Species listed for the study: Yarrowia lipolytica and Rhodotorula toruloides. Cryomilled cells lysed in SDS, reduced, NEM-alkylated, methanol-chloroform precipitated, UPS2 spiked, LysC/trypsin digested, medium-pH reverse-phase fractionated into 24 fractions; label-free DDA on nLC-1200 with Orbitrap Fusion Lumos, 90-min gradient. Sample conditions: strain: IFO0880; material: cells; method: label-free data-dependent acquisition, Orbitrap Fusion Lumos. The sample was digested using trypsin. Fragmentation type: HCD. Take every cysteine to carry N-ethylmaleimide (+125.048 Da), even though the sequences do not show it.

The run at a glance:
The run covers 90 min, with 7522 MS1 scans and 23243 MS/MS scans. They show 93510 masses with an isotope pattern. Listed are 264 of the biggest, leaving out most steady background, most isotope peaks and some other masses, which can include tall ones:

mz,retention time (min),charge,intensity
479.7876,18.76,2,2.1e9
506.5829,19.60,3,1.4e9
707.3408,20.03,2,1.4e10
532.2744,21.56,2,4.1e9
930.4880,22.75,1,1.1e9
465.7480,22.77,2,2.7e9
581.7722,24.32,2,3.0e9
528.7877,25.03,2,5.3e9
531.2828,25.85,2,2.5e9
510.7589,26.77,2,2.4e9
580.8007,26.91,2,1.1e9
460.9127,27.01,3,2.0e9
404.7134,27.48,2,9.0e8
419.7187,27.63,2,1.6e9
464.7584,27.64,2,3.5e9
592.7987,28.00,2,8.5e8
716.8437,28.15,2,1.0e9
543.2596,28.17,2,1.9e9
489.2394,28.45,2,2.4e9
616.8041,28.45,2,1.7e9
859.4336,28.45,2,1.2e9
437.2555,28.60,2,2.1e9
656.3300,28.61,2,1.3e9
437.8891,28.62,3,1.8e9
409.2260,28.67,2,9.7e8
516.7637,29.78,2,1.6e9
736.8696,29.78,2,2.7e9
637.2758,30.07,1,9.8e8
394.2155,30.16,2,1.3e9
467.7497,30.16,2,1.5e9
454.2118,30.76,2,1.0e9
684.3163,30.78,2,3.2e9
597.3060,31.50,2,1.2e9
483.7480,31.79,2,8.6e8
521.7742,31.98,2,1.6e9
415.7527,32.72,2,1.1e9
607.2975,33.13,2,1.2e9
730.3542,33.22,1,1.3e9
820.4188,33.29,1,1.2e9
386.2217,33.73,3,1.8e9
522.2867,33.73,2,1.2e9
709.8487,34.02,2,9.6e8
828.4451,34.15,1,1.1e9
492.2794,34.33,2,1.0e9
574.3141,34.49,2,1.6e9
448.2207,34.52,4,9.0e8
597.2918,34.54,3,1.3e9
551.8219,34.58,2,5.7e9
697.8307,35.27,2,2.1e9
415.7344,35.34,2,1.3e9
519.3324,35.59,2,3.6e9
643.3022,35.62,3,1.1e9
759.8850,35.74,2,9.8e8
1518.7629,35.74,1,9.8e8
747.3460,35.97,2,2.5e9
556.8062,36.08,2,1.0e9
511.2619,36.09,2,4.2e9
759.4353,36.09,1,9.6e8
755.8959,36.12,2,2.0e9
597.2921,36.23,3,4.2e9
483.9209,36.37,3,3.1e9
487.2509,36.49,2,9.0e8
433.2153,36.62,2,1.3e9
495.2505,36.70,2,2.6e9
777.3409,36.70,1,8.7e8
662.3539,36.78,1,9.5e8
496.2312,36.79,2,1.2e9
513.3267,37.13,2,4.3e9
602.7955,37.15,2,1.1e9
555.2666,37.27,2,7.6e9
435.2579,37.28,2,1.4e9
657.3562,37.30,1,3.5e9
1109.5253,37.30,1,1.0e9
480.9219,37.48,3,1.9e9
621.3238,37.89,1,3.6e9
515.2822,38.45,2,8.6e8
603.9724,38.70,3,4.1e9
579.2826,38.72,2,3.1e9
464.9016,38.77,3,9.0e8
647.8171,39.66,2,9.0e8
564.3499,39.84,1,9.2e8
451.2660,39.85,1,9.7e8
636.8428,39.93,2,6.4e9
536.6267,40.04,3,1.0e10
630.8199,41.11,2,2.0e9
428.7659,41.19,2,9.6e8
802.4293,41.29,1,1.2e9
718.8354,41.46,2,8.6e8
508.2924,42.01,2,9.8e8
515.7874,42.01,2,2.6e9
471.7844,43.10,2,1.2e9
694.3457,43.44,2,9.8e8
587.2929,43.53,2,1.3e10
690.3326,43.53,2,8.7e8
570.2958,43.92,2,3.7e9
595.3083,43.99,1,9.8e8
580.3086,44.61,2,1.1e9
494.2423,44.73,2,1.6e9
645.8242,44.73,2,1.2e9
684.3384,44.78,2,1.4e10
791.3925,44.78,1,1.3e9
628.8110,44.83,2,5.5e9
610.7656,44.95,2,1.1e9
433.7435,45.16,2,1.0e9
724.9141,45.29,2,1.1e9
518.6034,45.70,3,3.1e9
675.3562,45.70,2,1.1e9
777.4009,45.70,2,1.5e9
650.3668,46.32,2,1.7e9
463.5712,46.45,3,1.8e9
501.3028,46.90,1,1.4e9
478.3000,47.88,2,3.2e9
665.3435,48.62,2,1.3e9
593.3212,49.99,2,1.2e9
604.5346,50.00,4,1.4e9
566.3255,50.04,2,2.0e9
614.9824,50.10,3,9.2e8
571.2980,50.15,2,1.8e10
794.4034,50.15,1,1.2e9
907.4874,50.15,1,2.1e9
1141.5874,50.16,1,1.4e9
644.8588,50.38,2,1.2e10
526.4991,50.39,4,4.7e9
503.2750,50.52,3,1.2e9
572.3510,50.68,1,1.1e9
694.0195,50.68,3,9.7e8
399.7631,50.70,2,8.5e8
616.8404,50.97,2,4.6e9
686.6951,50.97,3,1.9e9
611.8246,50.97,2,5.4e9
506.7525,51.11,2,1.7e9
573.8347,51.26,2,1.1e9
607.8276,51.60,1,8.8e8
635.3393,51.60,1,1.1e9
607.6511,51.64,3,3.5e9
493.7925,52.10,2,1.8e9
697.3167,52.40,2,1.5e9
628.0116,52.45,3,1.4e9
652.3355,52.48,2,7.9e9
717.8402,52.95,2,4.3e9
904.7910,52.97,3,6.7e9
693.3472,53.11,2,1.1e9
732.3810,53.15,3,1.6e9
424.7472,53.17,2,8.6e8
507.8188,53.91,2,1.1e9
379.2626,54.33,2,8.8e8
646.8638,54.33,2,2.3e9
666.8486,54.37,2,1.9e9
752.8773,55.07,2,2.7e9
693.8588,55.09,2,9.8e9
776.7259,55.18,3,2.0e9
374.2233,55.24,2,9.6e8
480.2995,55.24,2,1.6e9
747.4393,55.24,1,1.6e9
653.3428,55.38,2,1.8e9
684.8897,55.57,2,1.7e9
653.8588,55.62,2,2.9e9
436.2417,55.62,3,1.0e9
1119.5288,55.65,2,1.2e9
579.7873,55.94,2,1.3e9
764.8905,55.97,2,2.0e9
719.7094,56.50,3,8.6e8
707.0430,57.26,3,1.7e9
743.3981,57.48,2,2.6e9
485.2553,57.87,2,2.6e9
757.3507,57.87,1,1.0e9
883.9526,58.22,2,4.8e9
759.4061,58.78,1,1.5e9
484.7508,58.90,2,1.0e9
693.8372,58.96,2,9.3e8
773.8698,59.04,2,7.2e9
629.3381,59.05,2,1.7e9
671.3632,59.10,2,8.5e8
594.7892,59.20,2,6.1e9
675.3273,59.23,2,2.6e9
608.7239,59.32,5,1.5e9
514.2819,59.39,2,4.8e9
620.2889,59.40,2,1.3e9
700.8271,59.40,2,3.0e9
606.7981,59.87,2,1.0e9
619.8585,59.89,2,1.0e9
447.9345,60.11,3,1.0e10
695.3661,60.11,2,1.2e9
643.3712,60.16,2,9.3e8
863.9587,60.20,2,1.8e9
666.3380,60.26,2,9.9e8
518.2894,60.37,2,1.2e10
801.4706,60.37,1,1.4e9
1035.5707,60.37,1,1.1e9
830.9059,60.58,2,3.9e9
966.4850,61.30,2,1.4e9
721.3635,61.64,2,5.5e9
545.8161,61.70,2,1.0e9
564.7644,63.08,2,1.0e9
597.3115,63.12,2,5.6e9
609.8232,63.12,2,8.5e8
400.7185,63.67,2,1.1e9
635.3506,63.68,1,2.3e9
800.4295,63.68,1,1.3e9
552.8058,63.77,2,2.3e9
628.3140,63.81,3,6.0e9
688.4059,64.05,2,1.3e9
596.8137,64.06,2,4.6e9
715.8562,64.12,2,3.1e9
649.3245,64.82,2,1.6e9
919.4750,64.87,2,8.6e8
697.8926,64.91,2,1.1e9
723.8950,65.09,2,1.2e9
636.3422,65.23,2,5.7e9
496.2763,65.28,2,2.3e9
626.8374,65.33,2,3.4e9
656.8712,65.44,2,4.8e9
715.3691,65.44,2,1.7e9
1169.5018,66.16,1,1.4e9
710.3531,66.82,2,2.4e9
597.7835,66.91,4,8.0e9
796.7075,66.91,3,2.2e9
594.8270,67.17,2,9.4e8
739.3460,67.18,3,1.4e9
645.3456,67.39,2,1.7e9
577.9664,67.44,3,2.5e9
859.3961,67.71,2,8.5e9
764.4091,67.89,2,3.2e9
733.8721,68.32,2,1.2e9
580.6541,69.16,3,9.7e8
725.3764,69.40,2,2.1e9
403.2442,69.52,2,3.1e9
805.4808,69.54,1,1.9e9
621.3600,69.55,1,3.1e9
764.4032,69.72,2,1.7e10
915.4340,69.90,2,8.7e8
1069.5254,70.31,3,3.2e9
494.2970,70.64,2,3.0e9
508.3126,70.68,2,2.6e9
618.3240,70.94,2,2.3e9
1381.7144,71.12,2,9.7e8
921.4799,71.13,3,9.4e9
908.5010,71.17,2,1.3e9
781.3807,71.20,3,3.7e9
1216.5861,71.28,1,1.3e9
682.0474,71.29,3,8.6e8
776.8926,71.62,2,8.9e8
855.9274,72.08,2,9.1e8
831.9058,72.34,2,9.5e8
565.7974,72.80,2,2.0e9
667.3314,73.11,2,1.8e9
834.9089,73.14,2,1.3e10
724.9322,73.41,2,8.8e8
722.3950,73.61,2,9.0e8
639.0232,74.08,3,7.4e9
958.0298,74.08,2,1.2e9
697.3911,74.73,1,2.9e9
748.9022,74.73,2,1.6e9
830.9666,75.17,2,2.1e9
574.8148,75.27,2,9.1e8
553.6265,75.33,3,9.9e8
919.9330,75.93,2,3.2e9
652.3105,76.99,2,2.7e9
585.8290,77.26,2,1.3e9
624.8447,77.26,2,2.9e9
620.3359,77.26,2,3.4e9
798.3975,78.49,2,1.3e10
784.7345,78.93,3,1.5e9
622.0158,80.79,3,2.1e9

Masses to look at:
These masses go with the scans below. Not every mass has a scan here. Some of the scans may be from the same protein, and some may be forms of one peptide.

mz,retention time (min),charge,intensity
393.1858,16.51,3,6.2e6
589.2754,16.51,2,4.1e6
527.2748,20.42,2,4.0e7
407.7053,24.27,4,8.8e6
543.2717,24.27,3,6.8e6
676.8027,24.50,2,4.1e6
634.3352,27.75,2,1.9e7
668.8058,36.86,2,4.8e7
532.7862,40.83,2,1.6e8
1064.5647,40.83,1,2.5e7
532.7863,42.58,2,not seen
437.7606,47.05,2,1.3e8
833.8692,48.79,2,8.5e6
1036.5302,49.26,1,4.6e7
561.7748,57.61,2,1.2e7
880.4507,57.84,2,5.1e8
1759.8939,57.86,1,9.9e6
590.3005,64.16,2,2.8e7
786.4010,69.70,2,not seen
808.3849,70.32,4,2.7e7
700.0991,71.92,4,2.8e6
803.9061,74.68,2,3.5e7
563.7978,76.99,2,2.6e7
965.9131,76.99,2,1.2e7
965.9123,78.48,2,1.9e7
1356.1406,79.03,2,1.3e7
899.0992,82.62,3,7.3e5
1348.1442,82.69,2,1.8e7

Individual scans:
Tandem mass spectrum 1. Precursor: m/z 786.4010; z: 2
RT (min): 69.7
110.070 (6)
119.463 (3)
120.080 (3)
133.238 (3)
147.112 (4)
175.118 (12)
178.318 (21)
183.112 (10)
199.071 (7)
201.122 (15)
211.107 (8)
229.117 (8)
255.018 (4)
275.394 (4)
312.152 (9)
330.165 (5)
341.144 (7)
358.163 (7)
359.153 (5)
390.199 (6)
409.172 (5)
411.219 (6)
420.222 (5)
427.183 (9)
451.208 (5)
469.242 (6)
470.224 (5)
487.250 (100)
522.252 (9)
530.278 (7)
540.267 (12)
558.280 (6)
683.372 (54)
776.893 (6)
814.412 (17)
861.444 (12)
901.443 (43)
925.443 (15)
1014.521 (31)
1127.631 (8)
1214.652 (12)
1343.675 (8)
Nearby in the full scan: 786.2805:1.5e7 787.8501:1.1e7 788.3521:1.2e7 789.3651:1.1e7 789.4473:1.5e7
Best hit: EVESLLSMPVPNEK
Reliability: 0.99
Protein: RNA helicase (AAT19DRAFT_11595, A0A2S9ZW09)
Ion assignments: [(147.112, "y1"), (390.199, "y3"), (487.250, "y4"), (683.372, "y6"), (814.412, "y7"), (901.443, "y8"), (1014.521, "y9"), (1127.631, "y10"), (1214.652, "y11"), (1343.675, "y12"), (229.117, "b2"), (358.163, "b3"), (558.280, "b5"), (469.242, "y4-H2O"), (470.224, "y4-NH3"), (211.107, "b2-H2O"), (427.183, "b4-H2O"), (540.267, "b5-H2O"), (201.122, "a2"), (330.165, "a3"), (530.278, "a5"), (341.144, "int(PNE)")]

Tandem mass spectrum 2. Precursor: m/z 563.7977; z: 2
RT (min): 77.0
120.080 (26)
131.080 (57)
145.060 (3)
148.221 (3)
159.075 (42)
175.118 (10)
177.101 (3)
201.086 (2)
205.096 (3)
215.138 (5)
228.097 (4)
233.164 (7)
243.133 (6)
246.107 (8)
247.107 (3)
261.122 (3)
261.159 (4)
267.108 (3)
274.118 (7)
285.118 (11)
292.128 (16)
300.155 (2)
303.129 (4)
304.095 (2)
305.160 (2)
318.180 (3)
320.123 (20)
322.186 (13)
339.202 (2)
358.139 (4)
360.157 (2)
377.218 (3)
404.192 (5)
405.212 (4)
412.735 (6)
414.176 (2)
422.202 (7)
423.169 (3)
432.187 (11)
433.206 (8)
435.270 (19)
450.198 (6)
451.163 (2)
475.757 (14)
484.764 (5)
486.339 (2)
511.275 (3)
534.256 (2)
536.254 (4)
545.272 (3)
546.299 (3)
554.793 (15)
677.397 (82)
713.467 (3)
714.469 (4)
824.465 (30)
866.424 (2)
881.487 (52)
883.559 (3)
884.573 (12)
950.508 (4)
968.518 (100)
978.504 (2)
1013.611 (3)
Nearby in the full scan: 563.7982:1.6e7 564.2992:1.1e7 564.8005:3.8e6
Best hit: SASGFIELFR
Reliability: 0.99
Protein: RNA helicase (AAT19DRAFT_11595, A0A2S9ZW09)
Ion assignments: [(175.118, "y1"), (322.186, "y2"), (435.270, "y3"), (677.397, "y5"), (339.202, "y5++"), (824.465, "y6"), (412.735, "y6++"), (881.487, "y7"), (968.518, "y8"), (484.764, "y8++"), (159.075, "b2"), (246.107, "b3"), (303.129, "b4"), (450.198, "b5"), (305.160, "y2-NH3"), (546.299, "y4-H2O"), (950.508, "y8-H2O"), (475.757, "y8-H2O++"), (511.275, "y9-H2O++"), (228.097, "b3-H2O"), (285.118, "b4-H2O"), (432.187, "b5-H2O"), (545.272, "b6-H2O"), (131.080, "a2"), (422.202, "a5"), (554.793, "p-H2O++"), (145.060, "int(SG)"), (177.101, "int(GF-CO)"), (205.096, "int(GF)"), (215.138, "int(IE-CO)"), (233.164, "int(FI-CO)"), (243.133, "int(IE)"), (261.159, "int(FI)"), (274.118, "int(SGF-H2O)"), (292.128, "int(SGF)"), (318.180, "int(GFI)"), (405.212, "int(SGFI)"), (120.080, "imm F")]

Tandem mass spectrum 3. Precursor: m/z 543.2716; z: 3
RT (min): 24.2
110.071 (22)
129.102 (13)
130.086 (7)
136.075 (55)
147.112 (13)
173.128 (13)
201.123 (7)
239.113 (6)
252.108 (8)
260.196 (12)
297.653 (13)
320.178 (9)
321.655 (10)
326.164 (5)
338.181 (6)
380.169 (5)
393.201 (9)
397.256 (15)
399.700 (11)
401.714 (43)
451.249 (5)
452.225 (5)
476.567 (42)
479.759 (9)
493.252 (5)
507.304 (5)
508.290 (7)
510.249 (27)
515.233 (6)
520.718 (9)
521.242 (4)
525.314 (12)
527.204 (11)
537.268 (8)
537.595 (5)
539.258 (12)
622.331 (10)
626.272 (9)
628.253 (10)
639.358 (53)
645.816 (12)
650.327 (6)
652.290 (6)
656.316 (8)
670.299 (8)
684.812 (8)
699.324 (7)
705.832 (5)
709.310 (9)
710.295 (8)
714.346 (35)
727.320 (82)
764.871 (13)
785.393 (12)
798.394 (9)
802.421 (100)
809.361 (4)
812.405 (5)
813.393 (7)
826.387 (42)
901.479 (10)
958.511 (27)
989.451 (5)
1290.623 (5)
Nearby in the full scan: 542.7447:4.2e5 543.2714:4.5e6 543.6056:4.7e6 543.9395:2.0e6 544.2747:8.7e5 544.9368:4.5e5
Best hit: VTHNSMGVYNQHLK
Reliability: 0.99
Protein: RNA helicase (AAT19DRAFT_11595, A0A2S9ZW09)
Ion assignments: [(147.112, "y1"), (260.196, "y2"), (397.256, "y3"), (525.314, "y4"), (639.358, "y5"), (802.421, "y6"), (401.714, "y6++"), (451.249, "y7++"), (958.511, "y8"), (479.759, "y8++"), (1290.623, "y11"), (645.816, "y11++"), (714.346, "y12++"), (476.567, "y12+++"), (764.871, "y13++"), (510.249, "y13+++"), (201.123, "b2"), (338.181, "b3"), (452.225, "b4"), (539.258, "b5"), (670.299, "b6"), (727.320, "b7"), (826.387, "b8"), (989.451, "b9"), (684.812, "b12++"), (129.102, "y1-H2O"), (130.086, "y1-NH3"), (507.304, "y4-H2O"), (508.290, "y4-NH3"), (622.331, "y5-NH3"), (785.393, "y6-NH3"), (393.201, "y6-NH3++"), (705.832, "y12-NH3++"), (521.242, "b5-H2O"), (652.290, "b6-H2O"), (709.310, "b7-H2O"), (710.295, "b7-NH3"), (809.361, "b8-NH3"), (173.128, "a2"), (699.324, "a7"), (798.394, "a8"), (537.268, "p-H2O+++"), (537.595, "p-NH3+++"), (239.113, "int(TH)"), (252.108, "int(HN)"), (380.169, "int(NQH)"), (493.252, "int(NQHL)"), (110.071, "imm H"), (136.075, "imm Y")]

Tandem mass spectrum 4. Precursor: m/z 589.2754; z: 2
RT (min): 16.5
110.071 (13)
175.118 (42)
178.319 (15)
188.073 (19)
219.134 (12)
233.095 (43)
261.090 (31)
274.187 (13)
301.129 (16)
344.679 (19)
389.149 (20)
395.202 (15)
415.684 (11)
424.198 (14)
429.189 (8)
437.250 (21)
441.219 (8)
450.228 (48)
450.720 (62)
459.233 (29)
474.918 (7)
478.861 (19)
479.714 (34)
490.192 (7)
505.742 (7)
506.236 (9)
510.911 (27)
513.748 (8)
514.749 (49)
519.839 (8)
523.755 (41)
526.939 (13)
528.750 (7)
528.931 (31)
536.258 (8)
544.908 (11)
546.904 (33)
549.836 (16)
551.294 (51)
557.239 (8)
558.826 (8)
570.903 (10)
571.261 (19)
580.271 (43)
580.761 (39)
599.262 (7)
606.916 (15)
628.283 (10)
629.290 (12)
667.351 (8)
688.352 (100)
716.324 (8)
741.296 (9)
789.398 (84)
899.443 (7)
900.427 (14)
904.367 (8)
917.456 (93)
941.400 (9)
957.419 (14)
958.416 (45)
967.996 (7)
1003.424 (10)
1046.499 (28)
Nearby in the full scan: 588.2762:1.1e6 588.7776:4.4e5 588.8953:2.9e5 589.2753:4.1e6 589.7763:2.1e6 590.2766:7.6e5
Best hit: MEQTHNYVR
Reliability: 0.99
Protein: RNA helicase (AAT19DRAFT_11595, A0A2S9ZW09)
Ion assignments: [(175.118, "y1"), (274.187, "y2"), (437.250, "y3"), (551.294, "y4"), (688.352, "y5"), (344.679, "y5++"), (789.398, "y6"), (395.202, "y6++"), (917.456, "y7"), (459.233, "y7++"), (1046.499, "y8"), (523.755, "y8++"), (261.090, "b2"), (389.149, "b3"), (490.192, "b4"), (741.296, "b6"), (904.367, "b7"), (1003.424, "b8"), (899.443, "y7-H2O"), (900.427, "y7-NH3"), (450.228, "y7-H2O++"), (450.720, "y7-NH3++"), (514.749, "y8-H2O++"), (233.095, "a2"), (580.271, "p-H2O++"), (580.761, "p-NH3++"), (110.071, "imm H")]

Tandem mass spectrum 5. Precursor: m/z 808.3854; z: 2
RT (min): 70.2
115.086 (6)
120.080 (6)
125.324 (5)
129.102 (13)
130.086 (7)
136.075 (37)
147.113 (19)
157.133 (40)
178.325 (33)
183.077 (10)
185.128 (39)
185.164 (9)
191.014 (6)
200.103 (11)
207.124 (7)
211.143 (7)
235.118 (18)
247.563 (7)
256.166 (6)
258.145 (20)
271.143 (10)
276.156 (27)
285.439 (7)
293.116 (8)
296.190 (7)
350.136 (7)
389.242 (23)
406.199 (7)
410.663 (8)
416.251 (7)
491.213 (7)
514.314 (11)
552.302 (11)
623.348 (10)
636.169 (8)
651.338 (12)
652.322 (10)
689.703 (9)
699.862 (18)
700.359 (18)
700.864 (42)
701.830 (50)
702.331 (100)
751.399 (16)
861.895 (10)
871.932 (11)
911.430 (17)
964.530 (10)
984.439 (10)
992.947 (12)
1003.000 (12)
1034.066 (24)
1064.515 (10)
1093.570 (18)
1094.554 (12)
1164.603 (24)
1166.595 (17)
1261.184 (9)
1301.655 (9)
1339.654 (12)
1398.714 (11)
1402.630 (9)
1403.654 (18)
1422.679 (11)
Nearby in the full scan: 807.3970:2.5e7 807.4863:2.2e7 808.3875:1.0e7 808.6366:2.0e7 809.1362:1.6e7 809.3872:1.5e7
Best hit: no confident match

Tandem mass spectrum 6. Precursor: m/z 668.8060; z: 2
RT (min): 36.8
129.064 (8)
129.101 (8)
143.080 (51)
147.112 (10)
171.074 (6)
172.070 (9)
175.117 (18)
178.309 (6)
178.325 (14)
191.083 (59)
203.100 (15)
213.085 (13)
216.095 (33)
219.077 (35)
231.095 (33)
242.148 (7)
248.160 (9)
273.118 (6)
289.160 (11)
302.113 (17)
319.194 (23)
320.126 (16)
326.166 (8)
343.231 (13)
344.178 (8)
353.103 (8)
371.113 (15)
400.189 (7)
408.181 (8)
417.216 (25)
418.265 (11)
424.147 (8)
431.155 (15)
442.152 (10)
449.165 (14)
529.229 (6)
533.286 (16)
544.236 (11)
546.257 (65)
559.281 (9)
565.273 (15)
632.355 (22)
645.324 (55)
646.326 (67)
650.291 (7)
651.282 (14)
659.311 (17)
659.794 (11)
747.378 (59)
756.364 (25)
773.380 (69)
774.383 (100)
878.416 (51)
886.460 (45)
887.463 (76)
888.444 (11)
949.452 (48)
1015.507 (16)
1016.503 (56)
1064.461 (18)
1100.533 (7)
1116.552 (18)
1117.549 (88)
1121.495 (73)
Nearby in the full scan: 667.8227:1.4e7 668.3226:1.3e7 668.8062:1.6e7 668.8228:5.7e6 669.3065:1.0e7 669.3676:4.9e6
Best hit: TNGDAMDVDVATK
Reliability: 0.99
Protein: RNA helicase (AAT19DRAFT_11595, A0A2S9ZW09)
Ion assignments: [(147.112, "y1"), (248.160, "y2"), (319.194, "y3"), (418.265, "y4"), (533.286, "y5"), (632.355, "y6"), (747.378, "y7"), (878.416, "y8"), (949.452, "y9"), (1121.495, "y11"), (216.095, "b2"), (273.118, "b3"), (129.101, "y1-H2O"), (371.113, "b4-NH3"), (442.152, "b5-NH3"), (659.794, "p-H2O++")]

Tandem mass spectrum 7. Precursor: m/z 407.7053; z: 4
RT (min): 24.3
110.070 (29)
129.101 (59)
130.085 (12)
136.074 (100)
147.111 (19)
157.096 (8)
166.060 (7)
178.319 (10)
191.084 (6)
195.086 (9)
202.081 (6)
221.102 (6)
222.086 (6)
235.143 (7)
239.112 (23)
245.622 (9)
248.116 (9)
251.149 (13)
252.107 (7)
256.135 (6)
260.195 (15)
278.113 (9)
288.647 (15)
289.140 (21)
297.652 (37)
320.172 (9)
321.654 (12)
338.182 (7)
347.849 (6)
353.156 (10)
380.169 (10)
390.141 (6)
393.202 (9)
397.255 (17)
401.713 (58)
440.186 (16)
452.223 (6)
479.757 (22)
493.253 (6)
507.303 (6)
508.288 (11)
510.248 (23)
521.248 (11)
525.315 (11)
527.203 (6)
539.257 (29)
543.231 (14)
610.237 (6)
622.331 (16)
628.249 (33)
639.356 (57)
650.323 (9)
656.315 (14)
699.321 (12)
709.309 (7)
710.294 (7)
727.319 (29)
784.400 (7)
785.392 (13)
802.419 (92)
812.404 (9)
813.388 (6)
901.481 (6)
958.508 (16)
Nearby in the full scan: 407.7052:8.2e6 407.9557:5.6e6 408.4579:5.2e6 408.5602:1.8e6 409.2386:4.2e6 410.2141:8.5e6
Same neutral mass as scan 3, in a different charge state and at about the same time. Recurring here: scan 3's y3, y4, y5, y6, y6++, y8, y8++ and y13+++.
Best hit: VTHNSMGVYNQHLK
Reliability: 0.99
Protein: RNA helicase (AAT19DRAFT_11595, A0A2S9ZW09)
Ion assignments: [(147.111, "y1"), (260.195, "y2"), (397.255, "y3"), (525.315, "y4"), (639.356, "y5"), (802.419, "y6"), (401.713, "y6++"), (901.481, "y7"), (958.508, "y8"), (479.757, "y8++"), (320.172, "y8+++"), (510.248, "y13+++"), (338.182, "b3"), (452.223, "b4"), (539.257, "b5"), (727.319, "b7"), (129.101, "y1-H2O"), (130.085, "y1-NH3"), (507.303, "y4-H2O"), (508.288, "y4-NH3"), (622.331, "y5-NH3"), (785.392, "y6-NH3"), (393.202, "y6-NH3++"), (521.248, "b5-H2O"), (709.309, "b7-H2O"), (710.294, "b7-NH3"), (699.321, "a7"), (157.096, "int(GV)"), (202.081, "int(NS)"), (221.102, "int(TH-H2O)"), (239.112, "int(TH)"), (251.149, "int(HL)"), (252.107, "int(HN)"), (278.113, "int(YN)"), (353.156, "int(THN)"), (380.169, "int(NQH)"), (390.141, "int(NSMG)"), (440.186, "int(THNS)"), (493.253, "int(NQHL)"), (543.231, "int(YNQH)"), (110.070, "imm H"), (136.074, "imm Y")]

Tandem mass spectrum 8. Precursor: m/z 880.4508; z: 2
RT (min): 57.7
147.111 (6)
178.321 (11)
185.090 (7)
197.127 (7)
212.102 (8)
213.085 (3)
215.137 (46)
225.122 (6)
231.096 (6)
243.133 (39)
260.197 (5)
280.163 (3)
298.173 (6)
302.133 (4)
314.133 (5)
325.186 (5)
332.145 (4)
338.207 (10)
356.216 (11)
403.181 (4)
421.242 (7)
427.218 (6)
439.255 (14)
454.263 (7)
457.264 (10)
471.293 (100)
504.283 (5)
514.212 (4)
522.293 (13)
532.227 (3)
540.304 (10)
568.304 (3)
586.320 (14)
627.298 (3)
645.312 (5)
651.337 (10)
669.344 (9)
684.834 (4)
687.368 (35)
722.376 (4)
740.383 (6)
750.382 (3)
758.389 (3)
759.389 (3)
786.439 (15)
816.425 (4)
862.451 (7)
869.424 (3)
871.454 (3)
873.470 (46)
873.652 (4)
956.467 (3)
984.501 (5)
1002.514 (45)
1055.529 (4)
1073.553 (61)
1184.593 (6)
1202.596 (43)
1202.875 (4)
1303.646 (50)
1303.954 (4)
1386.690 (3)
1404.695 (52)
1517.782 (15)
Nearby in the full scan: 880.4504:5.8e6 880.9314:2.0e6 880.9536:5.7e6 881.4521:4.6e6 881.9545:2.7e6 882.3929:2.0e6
Best hit: EILTTEAESVTDPNLK
Reliability: 0.99
Protein: RNA helicase (AAT19DRAFT_11595, A0A2S9ZW09)
Ion assignments: [(147.111, "y1"), (260.197, "y2"), (471.293, "y4"), (586.320, "y5"), (786.439, "y7"), (873.470, "y8"), (1002.514, "y9"), (1202.596, "y11"), (1303.646, "y12"), (1404.695, "y13"), (1517.782, "y14"), (759.389, "y14++"), (243.133, "b2"), (356.216, "b3"), (457.264, "b4"), (687.368, "b6"), (758.389, "b7"), (1073.553, "b10"), (1386.690, "b13"), (454.263, "y4-NH3"), (568.304, "y5-H2O"), (984.501, "y9-H2O"), (1184.593, "y11-H2O"), (750.382, "y14-H2O++"), (225.122, "b2-H2O"), (338.207, "b3-H2O"), (439.255, "b4-H2O"), (540.304, "b5-H2O"), (669.344, "b6-H2O"), (740.383, "b7-H2O"), (869.424, "b8-H2O"), (956.467, "b9-H2O"), (1055.529, "b10-H2O"), (215.137, "a2"), (871.454, "p-H2O++"), (212.102, "int(PN)"), (213.085, "int(DP)"), (231.096, "int(TE)"), (302.133, "int(TEA)"), (314.133, "int(TDP)"), (325.186, "int(PNL)"), (332.145, "int(TTE)"), (403.181, "int(TTEA)")]

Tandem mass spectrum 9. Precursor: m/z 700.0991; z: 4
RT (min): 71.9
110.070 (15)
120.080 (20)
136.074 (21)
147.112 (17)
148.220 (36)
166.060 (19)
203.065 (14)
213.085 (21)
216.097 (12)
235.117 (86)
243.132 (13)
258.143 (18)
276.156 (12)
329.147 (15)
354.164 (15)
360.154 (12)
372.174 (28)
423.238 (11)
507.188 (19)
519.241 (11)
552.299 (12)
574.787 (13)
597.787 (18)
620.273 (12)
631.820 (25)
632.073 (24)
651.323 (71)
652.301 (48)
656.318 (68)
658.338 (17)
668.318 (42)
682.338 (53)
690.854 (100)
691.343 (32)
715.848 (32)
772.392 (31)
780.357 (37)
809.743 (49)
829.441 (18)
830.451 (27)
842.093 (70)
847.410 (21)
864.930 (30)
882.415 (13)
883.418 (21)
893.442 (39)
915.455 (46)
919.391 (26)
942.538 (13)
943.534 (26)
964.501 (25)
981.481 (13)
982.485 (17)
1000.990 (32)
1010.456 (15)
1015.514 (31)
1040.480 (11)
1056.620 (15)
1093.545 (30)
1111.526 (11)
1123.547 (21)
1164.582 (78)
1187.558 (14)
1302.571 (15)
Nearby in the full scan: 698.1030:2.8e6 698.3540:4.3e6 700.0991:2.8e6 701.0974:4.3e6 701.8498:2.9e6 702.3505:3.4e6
Best hit: no confident match

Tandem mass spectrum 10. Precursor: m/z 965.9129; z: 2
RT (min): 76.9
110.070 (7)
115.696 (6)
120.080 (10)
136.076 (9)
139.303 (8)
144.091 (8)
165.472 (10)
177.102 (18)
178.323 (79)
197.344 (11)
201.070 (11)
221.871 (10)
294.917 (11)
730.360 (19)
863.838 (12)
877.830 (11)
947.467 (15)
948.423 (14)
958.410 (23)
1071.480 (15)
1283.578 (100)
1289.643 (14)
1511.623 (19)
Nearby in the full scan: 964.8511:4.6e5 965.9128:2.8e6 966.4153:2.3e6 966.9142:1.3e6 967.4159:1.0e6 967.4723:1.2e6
Best hit: GFTNCPDICPEELDK
Reliability: 0.90
Protein: SCO1/SenC-domain containing protein (FGENESH: predicted gene_5.274, A0A0K3CD96)
Ion assignments: [(730.360, "y6"), (958.410, "y7"), (1283.578, "y10"), (1511.623, "y11"), (177.102, "a2"), (120.080, "imm F")]

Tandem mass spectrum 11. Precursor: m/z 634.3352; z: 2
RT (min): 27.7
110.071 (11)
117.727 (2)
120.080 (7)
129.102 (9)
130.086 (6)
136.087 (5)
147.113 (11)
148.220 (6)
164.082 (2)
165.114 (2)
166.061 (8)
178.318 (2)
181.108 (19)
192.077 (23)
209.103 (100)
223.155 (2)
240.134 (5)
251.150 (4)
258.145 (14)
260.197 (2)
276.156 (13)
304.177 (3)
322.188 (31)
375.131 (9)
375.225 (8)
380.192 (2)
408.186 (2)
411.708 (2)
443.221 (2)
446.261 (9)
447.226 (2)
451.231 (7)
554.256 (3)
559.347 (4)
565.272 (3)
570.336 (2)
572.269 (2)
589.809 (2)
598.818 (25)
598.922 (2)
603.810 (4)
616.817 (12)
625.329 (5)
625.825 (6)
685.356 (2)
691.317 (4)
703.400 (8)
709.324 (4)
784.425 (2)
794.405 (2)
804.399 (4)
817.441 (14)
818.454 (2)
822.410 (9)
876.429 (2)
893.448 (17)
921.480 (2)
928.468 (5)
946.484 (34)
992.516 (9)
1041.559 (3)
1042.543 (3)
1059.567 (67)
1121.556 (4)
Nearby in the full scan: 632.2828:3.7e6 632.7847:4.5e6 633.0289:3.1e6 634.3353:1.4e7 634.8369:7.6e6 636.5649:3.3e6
Best hit: AHLENGSLAVEK
Reliability: 0.99
Protein: Alpha/Beta hydrolase fold (AAT19DRAFT_9181, A0A2T0AJC6)
Ion assignments: [(147.113, "y1"), (276.156, "y2"), (375.225, "y3"), (446.261, "y4"), (559.347, "y5"), (703.400, "y7"), (817.441, "y8"), (946.484, "y9"), (1059.567, "y10"), (598.818, "y11++"), (209.103, "b2"), (322.188, "b3"), (451.231, "b4"), (565.272, "b5"), (709.324, "b7"), (822.410, "b8"), (411.708, "b8++"), (893.448, "b9"), (447.226, "b9++"), (992.516, "b10"), (1121.556, "b11"), (129.102, "y1-H2O"), (130.086, "y1-NH3"), (258.145, "y2-H2O"), (928.468, "y9-H2O"), (1041.559, "y10-H2O"), (1042.543, "y10-NH3"), (589.809, "y11-H2O++"), (304.177, "b3-H2O"), (691.317, "b7-H2O"), (804.399, "b8-H2O"), (876.429, "b9-NH3"), (181.108, "a2"), (625.329, "p-H2O++"), (625.825, "p-NH3++"), (223.155, "int(HL-CO)"), (251.150, "int(HL)"), (380.192, "int(HLE)"), (110.071, "imm H")]

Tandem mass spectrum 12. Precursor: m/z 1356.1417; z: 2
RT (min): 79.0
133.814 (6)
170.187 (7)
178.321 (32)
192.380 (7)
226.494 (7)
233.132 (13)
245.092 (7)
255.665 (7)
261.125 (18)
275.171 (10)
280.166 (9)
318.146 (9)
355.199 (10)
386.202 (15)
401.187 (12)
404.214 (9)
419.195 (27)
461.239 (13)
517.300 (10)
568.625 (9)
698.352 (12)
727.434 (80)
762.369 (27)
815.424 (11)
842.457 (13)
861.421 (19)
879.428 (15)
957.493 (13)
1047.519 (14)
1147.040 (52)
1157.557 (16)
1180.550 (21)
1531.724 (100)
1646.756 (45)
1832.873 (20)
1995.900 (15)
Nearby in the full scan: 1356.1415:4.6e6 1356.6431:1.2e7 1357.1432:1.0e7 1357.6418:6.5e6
Best hit: M[+15.9949]LGTPSLYSVDPNYAEDDPLLEQK
Reliability: 0.99
Protein: RNA helicase (AAT19DRAFT_11595, A0A2S9ZW09)
Ion assignments: [(275.171, "y2"), (404.214, "y3"), (517.300, "y4"), (727.434, "y6"), (842.457, "y7"), (957.493, "y8"), (1157.557, "y10"), (1531.724, "y13"), (1646.756, "y14"), (1832.873, "y16"), (1995.900, "y17"), (1147.040, "y20++"), (261.125, "b2"), (318.146, "b3"), (419.195, "b4"), (879.428, "b8"), (1180.550, "b11"), (386.202, "y3-H2O"), (355.199, "b4-CH4SO"), (401.187, "b4-H2O"), (698.352, "b7-H2O"), (815.424, "b8-CH4SO"), (861.421, "b8-H2O"), (1047.519, "b10-H2O"), (233.132, "a2"), (461.239, "int(PSLY)")]

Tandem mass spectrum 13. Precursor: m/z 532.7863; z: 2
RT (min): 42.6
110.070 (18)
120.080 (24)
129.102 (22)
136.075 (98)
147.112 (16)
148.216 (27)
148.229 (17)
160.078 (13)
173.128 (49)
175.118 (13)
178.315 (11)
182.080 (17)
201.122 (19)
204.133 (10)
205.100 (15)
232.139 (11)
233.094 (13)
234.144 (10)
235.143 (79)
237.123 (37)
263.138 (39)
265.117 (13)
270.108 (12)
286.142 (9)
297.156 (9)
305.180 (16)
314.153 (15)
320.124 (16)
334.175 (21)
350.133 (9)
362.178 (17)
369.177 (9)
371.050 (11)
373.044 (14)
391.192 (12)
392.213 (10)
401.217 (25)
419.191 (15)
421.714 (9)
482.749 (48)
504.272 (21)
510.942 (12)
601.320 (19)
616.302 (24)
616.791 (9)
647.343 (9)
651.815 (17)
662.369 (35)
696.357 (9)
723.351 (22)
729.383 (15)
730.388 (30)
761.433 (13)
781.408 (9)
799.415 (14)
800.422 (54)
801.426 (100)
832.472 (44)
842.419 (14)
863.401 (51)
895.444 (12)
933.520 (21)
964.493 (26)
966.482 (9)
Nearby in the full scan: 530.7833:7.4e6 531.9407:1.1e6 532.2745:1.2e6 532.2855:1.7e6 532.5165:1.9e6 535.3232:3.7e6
Best hit: MTAVVESISK
Reliability: 0.90
Protein: SCO1/SenC-domain containing protein (FGENESH: predicted gene_5.274, A0A0K3CD96)
Ion assignments: [(147.112, "y1"), (234.144, "y2"), (662.369, "y6"), (761.433, "y7"), (832.472, "y8"), (933.520, "y9"), (233.094, "b2"), (129.102, "y1-H2O"), (205.100, "a2")]

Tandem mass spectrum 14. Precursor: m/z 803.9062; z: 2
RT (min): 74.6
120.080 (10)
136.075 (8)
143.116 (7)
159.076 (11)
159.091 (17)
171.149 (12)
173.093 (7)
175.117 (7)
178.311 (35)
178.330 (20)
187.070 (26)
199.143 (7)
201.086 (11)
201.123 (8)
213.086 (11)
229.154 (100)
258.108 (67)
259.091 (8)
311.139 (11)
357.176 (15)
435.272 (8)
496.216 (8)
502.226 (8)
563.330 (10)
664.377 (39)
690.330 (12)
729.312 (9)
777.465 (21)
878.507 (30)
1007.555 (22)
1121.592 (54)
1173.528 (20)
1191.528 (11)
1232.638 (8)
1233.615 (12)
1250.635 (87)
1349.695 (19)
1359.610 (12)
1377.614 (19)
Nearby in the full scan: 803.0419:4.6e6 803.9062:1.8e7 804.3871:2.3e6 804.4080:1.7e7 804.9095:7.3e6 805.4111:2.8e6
Best hit: DAAVENETITQFLR
Reliability: 0.99
Protein: RNA helicase (AAT19DRAFT_11595, A0A2S9ZW09)
Ion assignments: [(175.117, "y1"), (435.272, "y3"), (563.330, "y4"), (664.377, "y5"), (777.465, "y6"), (878.507, "y7"), (1007.555, "y8"), (1121.592, "y9"), (1250.635, "y10"), (1349.695, "y11"), (187.070, "b2"), (258.108, "b3"), (357.176, "b4"), (729.312, "b7"), (1232.638, "y10-H2O"), (1233.615, "y10-NH3"), (159.076, "a2"), (120.080, "imm F")]

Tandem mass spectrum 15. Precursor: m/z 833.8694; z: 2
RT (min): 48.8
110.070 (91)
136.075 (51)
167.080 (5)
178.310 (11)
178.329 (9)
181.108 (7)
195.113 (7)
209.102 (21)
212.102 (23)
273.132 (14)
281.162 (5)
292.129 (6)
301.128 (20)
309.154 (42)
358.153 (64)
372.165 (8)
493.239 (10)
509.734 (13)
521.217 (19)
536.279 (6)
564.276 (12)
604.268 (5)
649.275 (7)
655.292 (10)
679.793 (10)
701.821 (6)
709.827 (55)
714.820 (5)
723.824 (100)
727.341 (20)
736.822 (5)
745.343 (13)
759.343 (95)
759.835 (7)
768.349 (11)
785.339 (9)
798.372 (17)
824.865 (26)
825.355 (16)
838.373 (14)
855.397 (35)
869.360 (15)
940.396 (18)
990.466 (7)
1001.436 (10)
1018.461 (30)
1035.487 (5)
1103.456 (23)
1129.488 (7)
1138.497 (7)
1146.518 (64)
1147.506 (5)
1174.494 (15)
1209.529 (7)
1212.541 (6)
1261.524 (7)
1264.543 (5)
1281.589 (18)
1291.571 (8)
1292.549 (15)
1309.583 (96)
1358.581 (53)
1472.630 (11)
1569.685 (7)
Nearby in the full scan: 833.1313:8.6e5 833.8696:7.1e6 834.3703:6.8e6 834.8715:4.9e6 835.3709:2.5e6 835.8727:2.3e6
Best hit: PPNPSAYAGYQYHAM
Reliability: 0.99
Protein: RNA helicase (AAT19DRAFT_11595, A0A2S9ZW09)
Ion assignments: [(358.153, "y3"), (521.217, "y4"), (649.275, "y5"), (869.360, "y7"), (940.396, "y8"), (1103.456, "y9"), (1174.494, "y10"), (1261.524, "y11"), (1358.581, "y12"), (679.793, "y12++"), (1472.630, "y13"), (736.822, "y13++"), (1569.685, "y14"), (785.339, "y14++"), (195.113, "b2"), (309.154, "b3"), (493.239, "b5"), (564.276, "b6"), (727.341, "b7"), (798.372, "b8"), (855.397, "b9"), (1018.461, "b10"), (1146.518, "b11"), (1309.583, "b12"), (723.824, "b13++"), (759.343, "b14++"), (292.129, "b3-NH3"), (838.373, "b9-NH3"), (1001.436, "b10-NH3"), (1129.488, "b11-NH3"), (1291.571, "b12-H2O"), (1292.549, "b12-NH3"), (714.820, "b13-H2O++"), (281.162, "a3"), (536.279, "a6"), (990.466, "a10"), (1281.589, "a12"), (824.865, "p-H2O++"), (825.355, "p-NH3++"), (181.108, "int(HA-CO)"), (209.102, "int(HA)"), (212.102, "int(PN)"), (273.132, "int(YH-CO)"), (301.128, "int(YH)"), (372.165, "int(YHA)"), (110.070, "imm H"), (136.075, "imm Y")]

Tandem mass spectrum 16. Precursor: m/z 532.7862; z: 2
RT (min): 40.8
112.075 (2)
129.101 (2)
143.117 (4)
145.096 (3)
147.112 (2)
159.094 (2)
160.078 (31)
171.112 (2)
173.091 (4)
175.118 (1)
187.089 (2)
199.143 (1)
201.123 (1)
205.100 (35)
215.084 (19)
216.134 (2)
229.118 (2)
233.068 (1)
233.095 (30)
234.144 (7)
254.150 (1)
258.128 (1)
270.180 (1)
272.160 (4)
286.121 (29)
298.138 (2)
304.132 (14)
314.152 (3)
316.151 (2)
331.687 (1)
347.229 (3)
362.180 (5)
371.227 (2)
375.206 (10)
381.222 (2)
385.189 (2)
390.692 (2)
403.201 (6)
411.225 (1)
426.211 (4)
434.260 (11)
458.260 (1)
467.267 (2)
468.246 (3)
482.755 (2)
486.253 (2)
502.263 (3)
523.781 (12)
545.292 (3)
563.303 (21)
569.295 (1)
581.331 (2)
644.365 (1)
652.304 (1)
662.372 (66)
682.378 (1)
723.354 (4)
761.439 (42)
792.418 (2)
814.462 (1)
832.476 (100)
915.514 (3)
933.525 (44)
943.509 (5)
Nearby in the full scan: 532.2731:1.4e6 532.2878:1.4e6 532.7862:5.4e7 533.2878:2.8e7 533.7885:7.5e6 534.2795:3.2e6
The same precursor as scan 13, but 2 min earlier. Shared peaks include that scan's b2, y1, y2, y6, y7, y8 and y9.
Best hit: MTAVVESISK
Reliability: 0.99
Protein: SCO1/SenC-domain containing protein (FGENESH: predicted gene_5.274, A0A0K3CD96)
Ion assignments: [(147.112, "y1"), (234.144, "y2"), (347.229, "y3"), (434.260, "y4"), (563.303, "y5"), (662.372, "y6"), (331.687, "y6++"), (761.439, "y7"), (381.222, "y7++"), (832.476, "y8"), (933.525, "y9"), (467.267, "y9++"), (233.095, "b2"), (304.132, "b3"), (403.201, "b4"), (502.263, "b5"), (129.101, "y1-H2O"), (216.134, "y2-H2O"), (545.292, "y5-H2O"), (644.365, "y6-H2O"), (814.462, "y8-H2O"), (915.514, "y9-H2O"), (458.260, "y9-H2O++"), (215.084, "b2-H2O"), (286.121, "b3-H2O"), (385.189, "b4-H2O"), (205.100, "a2"), (375.206, "a4"), (523.781, "p-H2O++"), (143.117, "int(AV-CO)"), (145.096, "int(TA-CO)"), (171.112, "int(AV)"), (173.091, "int(TA)"), (199.143, "int(VV)"), (201.123, "int(SI)"), (229.118, "int(VE)"), (254.150, "int(TAV-H2O)"), (270.180, "int(AVV)"), (272.160, "int(TAV)"), (298.138, "int(VES-H2O)"), (316.151, "int(VES)"), (371.227, "int(TAVV)")]

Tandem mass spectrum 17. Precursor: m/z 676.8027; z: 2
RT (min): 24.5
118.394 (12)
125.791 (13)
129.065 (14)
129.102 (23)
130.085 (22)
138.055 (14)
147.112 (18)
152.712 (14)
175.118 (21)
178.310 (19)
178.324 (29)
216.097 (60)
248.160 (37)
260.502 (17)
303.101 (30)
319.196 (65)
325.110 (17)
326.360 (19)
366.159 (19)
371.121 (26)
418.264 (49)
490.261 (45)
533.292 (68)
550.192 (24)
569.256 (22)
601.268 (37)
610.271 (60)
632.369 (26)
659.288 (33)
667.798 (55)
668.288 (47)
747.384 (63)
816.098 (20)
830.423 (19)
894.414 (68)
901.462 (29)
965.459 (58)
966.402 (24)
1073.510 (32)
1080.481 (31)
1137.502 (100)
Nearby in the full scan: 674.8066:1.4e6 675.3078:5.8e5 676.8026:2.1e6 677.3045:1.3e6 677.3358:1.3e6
Relative to scan 6, the neutral mass is about 15.99 Da heavier. Recurring here: that scan's b2, y1, y2, y3, y4, y5 and y7. Shifted by that mass: scan 6's y8 to 894.414, y9 to 965.459, y11 to 1137.502.
Best hit: TNGDAM[+15.9949]DVDVATK
Reliability: 0.99
Protein: RNA helicase (AAT19DRAFT_11595, A0A2S9ZW09)
Ion assignments: [(147.112, "y1"), (248.160, "y2"), (319.196, "y3"), (418.264, "y4"), (533.292, "y5"), (747.384, "y7"), (894.414, "y8"), (965.459, "y9"), (1080.481, "y10"), (1137.502, "y11"), (569.256, "y11++"), (216.097, "b2"), (129.102, "y1-H2O"), (130.085, "y1-NH3"), (830.423, "y8-CH4SO"), (901.462, "y9-CH4SO"), (1073.510, "y11-CH4SO"), (371.121, "b4-NH3"), (667.798, "p-H2O++"), (668.288, "p-NH3++")]

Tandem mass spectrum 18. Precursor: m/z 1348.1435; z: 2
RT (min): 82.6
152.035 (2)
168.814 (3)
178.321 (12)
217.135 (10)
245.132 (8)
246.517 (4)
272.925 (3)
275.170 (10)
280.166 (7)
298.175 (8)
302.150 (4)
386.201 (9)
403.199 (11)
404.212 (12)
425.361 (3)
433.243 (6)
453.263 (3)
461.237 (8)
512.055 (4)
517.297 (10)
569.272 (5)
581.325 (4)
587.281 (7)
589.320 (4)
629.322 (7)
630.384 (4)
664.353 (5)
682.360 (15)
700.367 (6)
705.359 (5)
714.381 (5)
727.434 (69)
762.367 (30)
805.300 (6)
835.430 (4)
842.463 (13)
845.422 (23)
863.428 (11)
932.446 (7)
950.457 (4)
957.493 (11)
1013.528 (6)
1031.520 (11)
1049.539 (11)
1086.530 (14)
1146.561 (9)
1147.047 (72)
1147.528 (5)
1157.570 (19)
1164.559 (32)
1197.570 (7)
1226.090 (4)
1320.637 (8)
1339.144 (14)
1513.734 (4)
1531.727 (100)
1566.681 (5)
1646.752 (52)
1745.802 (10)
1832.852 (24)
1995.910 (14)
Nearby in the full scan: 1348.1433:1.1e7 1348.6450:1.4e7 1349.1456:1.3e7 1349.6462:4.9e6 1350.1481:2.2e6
Relative to scan 12, the neutral mass is about 16.00 Da lighter. The peaks in common include scan 12's y7, y8, y10, y13, y14, y16, y17 and y20++. Moved by the same mass: scan 12's b2 to 245.132, b3 to 302.150, b4 to 403.199, b8 to 863.428, b11 to 1164.559.
Best hit: MLGTPSLYSVDPNYAEDDPLLEQK
Reliability: 0.99
Protein: RNA helicase (AAT19DRAFT_11595, A0A2S9ZW09)
Ion assignments: [(275.170, "y2"), (404.212, "y3"), (517.297, "y4"), (630.384, "y5"), (727.434, "y6"), (842.463, "y7"), (957.493, "y8"), (1086.530, "y9"), (1157.570, "y10"), (1320.637, "y11"), (1531.727, "y13"), (1646.752, "y14"), (1745.802, "y15"), (1832.852, "y16"), (1995.910, "y17"), (1147.047, "y20++"), (1197.570, "y21++"), (1226.090, "y22++"), (245.132, "b2"), (302.150, "b3"), (403.199, "b4"), (587.281, "b6"), (700.367, "b7"), (863.428, "b8"), (950.457, "b9"), (1049.539, "b10"), (1164.559, "b11"), (386.201, "y3-H2O"), (1513.734, "y13-H2O"), (569.272, "b6-H2O"), (682.360, "b7-H2O"), (845.422, "b8-H2O"), (932.446, "b9-H2O"), (1031.520, "b10-H2O"), (1146.561, "b11-H2O"), (217.135, "a2"), (1339.144, "p-H2O++"), (280.166, "int(PSL-H2O)"), (298.175, "int(PSL)"), (461.237, "int(PSLY)"), (581.325, "int(PLLEQ)")]

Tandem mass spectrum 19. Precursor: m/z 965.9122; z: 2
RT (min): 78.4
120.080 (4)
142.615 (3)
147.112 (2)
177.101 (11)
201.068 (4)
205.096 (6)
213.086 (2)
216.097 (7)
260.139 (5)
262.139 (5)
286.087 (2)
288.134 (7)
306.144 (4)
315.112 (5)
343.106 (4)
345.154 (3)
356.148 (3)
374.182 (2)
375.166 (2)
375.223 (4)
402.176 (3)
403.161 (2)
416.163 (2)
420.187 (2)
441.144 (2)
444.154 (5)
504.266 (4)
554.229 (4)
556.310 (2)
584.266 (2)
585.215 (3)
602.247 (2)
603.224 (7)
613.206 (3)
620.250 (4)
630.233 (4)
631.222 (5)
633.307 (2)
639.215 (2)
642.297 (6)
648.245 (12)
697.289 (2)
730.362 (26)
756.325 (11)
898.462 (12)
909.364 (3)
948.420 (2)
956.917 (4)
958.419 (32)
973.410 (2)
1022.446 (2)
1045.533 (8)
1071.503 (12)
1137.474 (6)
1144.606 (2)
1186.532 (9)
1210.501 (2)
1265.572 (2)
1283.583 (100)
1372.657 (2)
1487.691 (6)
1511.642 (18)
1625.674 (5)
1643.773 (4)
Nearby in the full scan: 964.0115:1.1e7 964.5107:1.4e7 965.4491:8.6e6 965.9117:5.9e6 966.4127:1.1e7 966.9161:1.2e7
The same precursor as scan 10. Recurring here: scan 10's y6, y7, y10 and y11.
Best hit: GFTNCPDICPEELDK
Reliability: 0.99
Protein: SCO1/SenC-domain containing protein (FGENESH: predicted gene_5.274, A0A0K3CD96)
Ion assignments: [(147.112, "y1"), (262.139, "y2"), (375.223, "y3"), (504.266, "y4"), (633.307, "y5"), (730.362, "y6"), (958.419, "y7"), (1071.503, "y8"), (1186.532, "y9"), (1283.583, "y10"), (642.297, "y10++"), (1511.642, "y11"), (756.325, "y11++"), (1625.674, "y12"), (205.096, "b2"), (306.144, "b3"), (420.187, "b4"), (648.245, "b5"), (973.410, "b8"), (1265.572, "y10-H2O"), (288.134, "b3-H2O"), (402.176, "b4-H2O"), (403.161, "b4-NH3"), (630.233, "b5-H2O"), (631.222, "b5-NH3"), (177.101, "a2"), (620.250, "a5"), (956.917, "p-H2O++"), (213.086, "int(PD)"), (216.097, "int(TN)"), (315.112, "int(NC-CO)"), (343.106, "int(NC)"), (356.148, "int(PEE)"), (441.144, "int(CPD)"), (444.154, "int(TNC)"), (554.229, "int(CPDI)"), (120.080, "imm F")]

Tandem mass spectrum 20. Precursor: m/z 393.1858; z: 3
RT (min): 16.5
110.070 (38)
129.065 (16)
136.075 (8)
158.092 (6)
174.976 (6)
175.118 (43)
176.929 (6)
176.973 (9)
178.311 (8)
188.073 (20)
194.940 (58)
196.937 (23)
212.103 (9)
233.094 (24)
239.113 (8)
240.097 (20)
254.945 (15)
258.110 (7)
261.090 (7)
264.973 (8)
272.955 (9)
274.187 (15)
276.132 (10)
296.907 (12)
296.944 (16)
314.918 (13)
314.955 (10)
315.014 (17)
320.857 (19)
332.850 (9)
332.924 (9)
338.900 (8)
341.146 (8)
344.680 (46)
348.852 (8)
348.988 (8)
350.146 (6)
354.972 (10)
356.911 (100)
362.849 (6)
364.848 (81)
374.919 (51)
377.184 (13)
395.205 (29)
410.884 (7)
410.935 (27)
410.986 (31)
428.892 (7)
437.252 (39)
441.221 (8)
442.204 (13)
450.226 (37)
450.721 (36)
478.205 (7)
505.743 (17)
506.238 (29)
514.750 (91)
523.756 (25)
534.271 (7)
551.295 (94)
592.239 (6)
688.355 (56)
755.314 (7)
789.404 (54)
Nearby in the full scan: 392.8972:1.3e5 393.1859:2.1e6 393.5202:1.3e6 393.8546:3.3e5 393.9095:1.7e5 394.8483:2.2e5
The same neutral mass as scan 4, in a different charge state and at about the same time. Recurring here: scan 4's y2, y3, y4, y5, y5++, y6, y6++ and y8++.
Best hit: MEQTHNYVR
Reliability: 0.99
Protein: RNA helicase (AAT19DRAFT_11595, A0A2S9ZW09)
Ion assignments: [(175.118, "y1"), (274.187, "y2"), (437.252, "y3"), (551.295, "y4"), (688.355, "y5"), (344.680, "y5++"), (789.404, "y6"), (395.205, "y6++"), (523.756, "y8++"), (261.090, "b2"), (158.092, "y1-NH3"), (534.271, "y4-NH3"), (450.226, "y7-H2O++"), (450.721, "y7-NH3++"), (514.750, "y8-H2O++"), (233.094, "a2"), (239.113, "int(TH)"), (240.097, "int(EQ-H2O)"), (258.110, "int(EQ)"), (377.184, "int(NYV)"), (110.070, "imm H"), (136.075, "imm Y")]

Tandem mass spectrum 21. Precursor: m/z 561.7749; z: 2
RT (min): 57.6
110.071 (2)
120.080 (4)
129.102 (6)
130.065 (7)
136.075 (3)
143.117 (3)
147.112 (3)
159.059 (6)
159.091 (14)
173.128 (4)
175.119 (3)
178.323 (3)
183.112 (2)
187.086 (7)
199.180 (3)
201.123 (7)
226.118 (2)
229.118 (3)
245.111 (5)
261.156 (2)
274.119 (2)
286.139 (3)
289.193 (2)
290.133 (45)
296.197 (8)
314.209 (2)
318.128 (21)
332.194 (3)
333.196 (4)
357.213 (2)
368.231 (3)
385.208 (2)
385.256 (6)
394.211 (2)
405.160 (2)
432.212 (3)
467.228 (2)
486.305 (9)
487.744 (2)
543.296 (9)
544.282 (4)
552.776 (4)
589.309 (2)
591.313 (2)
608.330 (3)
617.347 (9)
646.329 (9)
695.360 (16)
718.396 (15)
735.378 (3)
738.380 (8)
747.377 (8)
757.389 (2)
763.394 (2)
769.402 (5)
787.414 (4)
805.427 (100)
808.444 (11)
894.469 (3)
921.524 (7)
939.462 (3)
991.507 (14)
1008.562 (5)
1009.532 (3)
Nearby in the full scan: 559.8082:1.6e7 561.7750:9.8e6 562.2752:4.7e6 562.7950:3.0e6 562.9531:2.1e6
Best hit: MWSTMTPLR
Reliability: 0.99
Protein: RNA helicase (AAT19DRAFT_11595, A0A2S9ZW09)
Ion assignments: [(175.119, "y1"), (385.256, "y3"), (486.305, "y4"), (617.347, "y5"), (718.396, "y6"), (805.427, "y7"), (991.507, "y8"), (318.128, "b2"), (405.160, "b3"), (368.231, "y3-NH3"), (787.414, "y7-H2O"), (394.211, "y7-H2O++"), (487.744, "y8-NH3++"), (290.133, "a2"), (552.776, "p-H2O++"), (274.119, "int(WS)"), (159.091, "imm W")]

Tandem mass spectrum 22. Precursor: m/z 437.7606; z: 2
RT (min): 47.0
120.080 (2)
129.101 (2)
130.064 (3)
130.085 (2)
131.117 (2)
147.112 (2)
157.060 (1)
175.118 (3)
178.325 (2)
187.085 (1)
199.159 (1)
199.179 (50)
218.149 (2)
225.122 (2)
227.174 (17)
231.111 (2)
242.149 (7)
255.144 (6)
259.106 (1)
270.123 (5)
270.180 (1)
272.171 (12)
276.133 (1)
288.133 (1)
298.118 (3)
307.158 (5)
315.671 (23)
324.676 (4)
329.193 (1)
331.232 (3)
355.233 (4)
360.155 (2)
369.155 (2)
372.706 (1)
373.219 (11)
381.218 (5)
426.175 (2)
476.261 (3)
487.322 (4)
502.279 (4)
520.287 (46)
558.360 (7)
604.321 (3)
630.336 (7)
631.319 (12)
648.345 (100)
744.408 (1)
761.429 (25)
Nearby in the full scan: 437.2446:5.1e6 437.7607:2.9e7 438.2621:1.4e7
Best hit: ILQFTPR
Reliability: 0.50
Competing matches: LLQFTPR, probability 0.50
Protein: RNA helicase (AAT19DRAFT_11595, A0A2S9ZW09)
Ion assignments (best match): [(175.118, "y1"), (272.171, "y2"), (373.219, "y3"), (520.287, "y4"), (648.345, "y5"), (324.676, "y5++"), (761.429, "y6"), (381.218, "y6++"), (227.174, "b2"), (355.233, "b3"), (255.144, "y2-NH3"), (502.279, "y4-H2O"), (630.336, "y5-H2O"), (631.319, "y5-NH3"), (315.671, "y5-H2O++"), (744.408, "y6-NH3"), (372.706, "y6-NH3++"), (199.179, "a2"), (242.149, "int(LQ)"), (276.133, "int(QF)"), (120.080, "imm F")]

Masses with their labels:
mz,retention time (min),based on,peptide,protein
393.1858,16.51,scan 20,MEQTHNYVR,RNA helicase (A0A2S9ZW09)
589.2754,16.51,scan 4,MEQTHNYVR,RNA helicase (A0A2S9ZW09)
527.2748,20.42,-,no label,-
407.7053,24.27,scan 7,VTHNSMGVYNQHLK,RNA helicase (A0A2S9ZW09)
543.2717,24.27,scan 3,VTHNSMGVYNQHLK,RNA helicase (A0A2S9ZW09)
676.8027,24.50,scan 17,TNGDAM[+15.9949]DVDVATK,RNA helicase (A0A2S9ZW09)
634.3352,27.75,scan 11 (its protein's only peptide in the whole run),AHLENGSLAVEK,Alpha/Beta hydrolase fold (A0A2T0AJC6) (rests on one peptide)
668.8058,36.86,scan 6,TNGDAMDVDVATK,RNA helicase (A0A2S9ZW09)
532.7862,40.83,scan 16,MTAVVESISK,SCO1/SenC-domain containing protein (A0A0K3CD96)
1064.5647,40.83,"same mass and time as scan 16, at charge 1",MTAVVESISK,SCO1/SenC-domain containing protein (A0A0K3CD96)
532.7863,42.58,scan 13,MTAVVESISK,SCO1/SenC-domain containing protein (A0A0K3CD96)
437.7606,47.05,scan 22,ILQFTPR (I or L uncertain),RNA helicase (A0A2S9ZW09)
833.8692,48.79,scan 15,PPNPSAYAGYQYHAM,RNA helicase (A0A2S9ZW09)
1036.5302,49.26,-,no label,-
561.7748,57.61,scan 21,MWSTMTPLR,RNA helicase (A0A2S9ZW09)
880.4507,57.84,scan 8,EILTTEAESVTDPNLK,RNA helicase (A0A2S9ZW09)
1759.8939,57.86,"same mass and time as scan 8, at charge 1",EILTTEAESVTDPNLK,RNA helicase (A0A2S9ZW09)
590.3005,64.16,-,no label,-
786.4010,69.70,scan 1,EVESLLSMPVPNEK,RNA helicase (A0A2S9ZW09)
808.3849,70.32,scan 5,no label,-
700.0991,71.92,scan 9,no label,-
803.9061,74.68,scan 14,DAAVENETITQFLR,RNA helicase (A0A2S9ZW09)
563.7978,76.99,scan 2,SASGFIELFR,RNA helicase (A0A2S9ZW09)
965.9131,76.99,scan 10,GFTNCPDICPEELDK,SCO1/SenC-domain containing protein (A0A0K3CD96)
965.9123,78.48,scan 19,GFTNCPDICPEELDK,SCO1/SenC-domain containing protein (A0A0K3CD96)
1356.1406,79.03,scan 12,M[+15.9949]LGTPSLYSVDPNYAEDDPLLEQK,RNA helicase (A0A2S9ZW09)
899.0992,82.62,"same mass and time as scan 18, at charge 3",MLGTPSLYSVDPNYAEDDPLLEQK,RNA helicase (A0A2S9ZW09)
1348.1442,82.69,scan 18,MLGTPSLYSVDPNYAEDDPLLEQK,RNA helicase (A0A2S9ZW09)

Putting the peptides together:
- Scans 1, 2, 3, 4, 6, 7, 8, 12, 14, 15, 17, 18, 20, 21 and 22: 11 peptides of RNA helicase (AAT19DRAFT_11595, A0A2S9ZW09). These scans cover residues 2-16, 166-179, 416-428, 682-690, 783-796, 803-818, 972-995, 1036-1059, 1165-1173 and 2043-2049 of its 2195 residues.
- Scans 10, 13, 16 and 19: 2 peptides of SCO1/SenC-domain containing protein (FGENESH: predicted gene_5.274, A0A0K3CD96). These scans cover residues 135-159 of its 280 residues.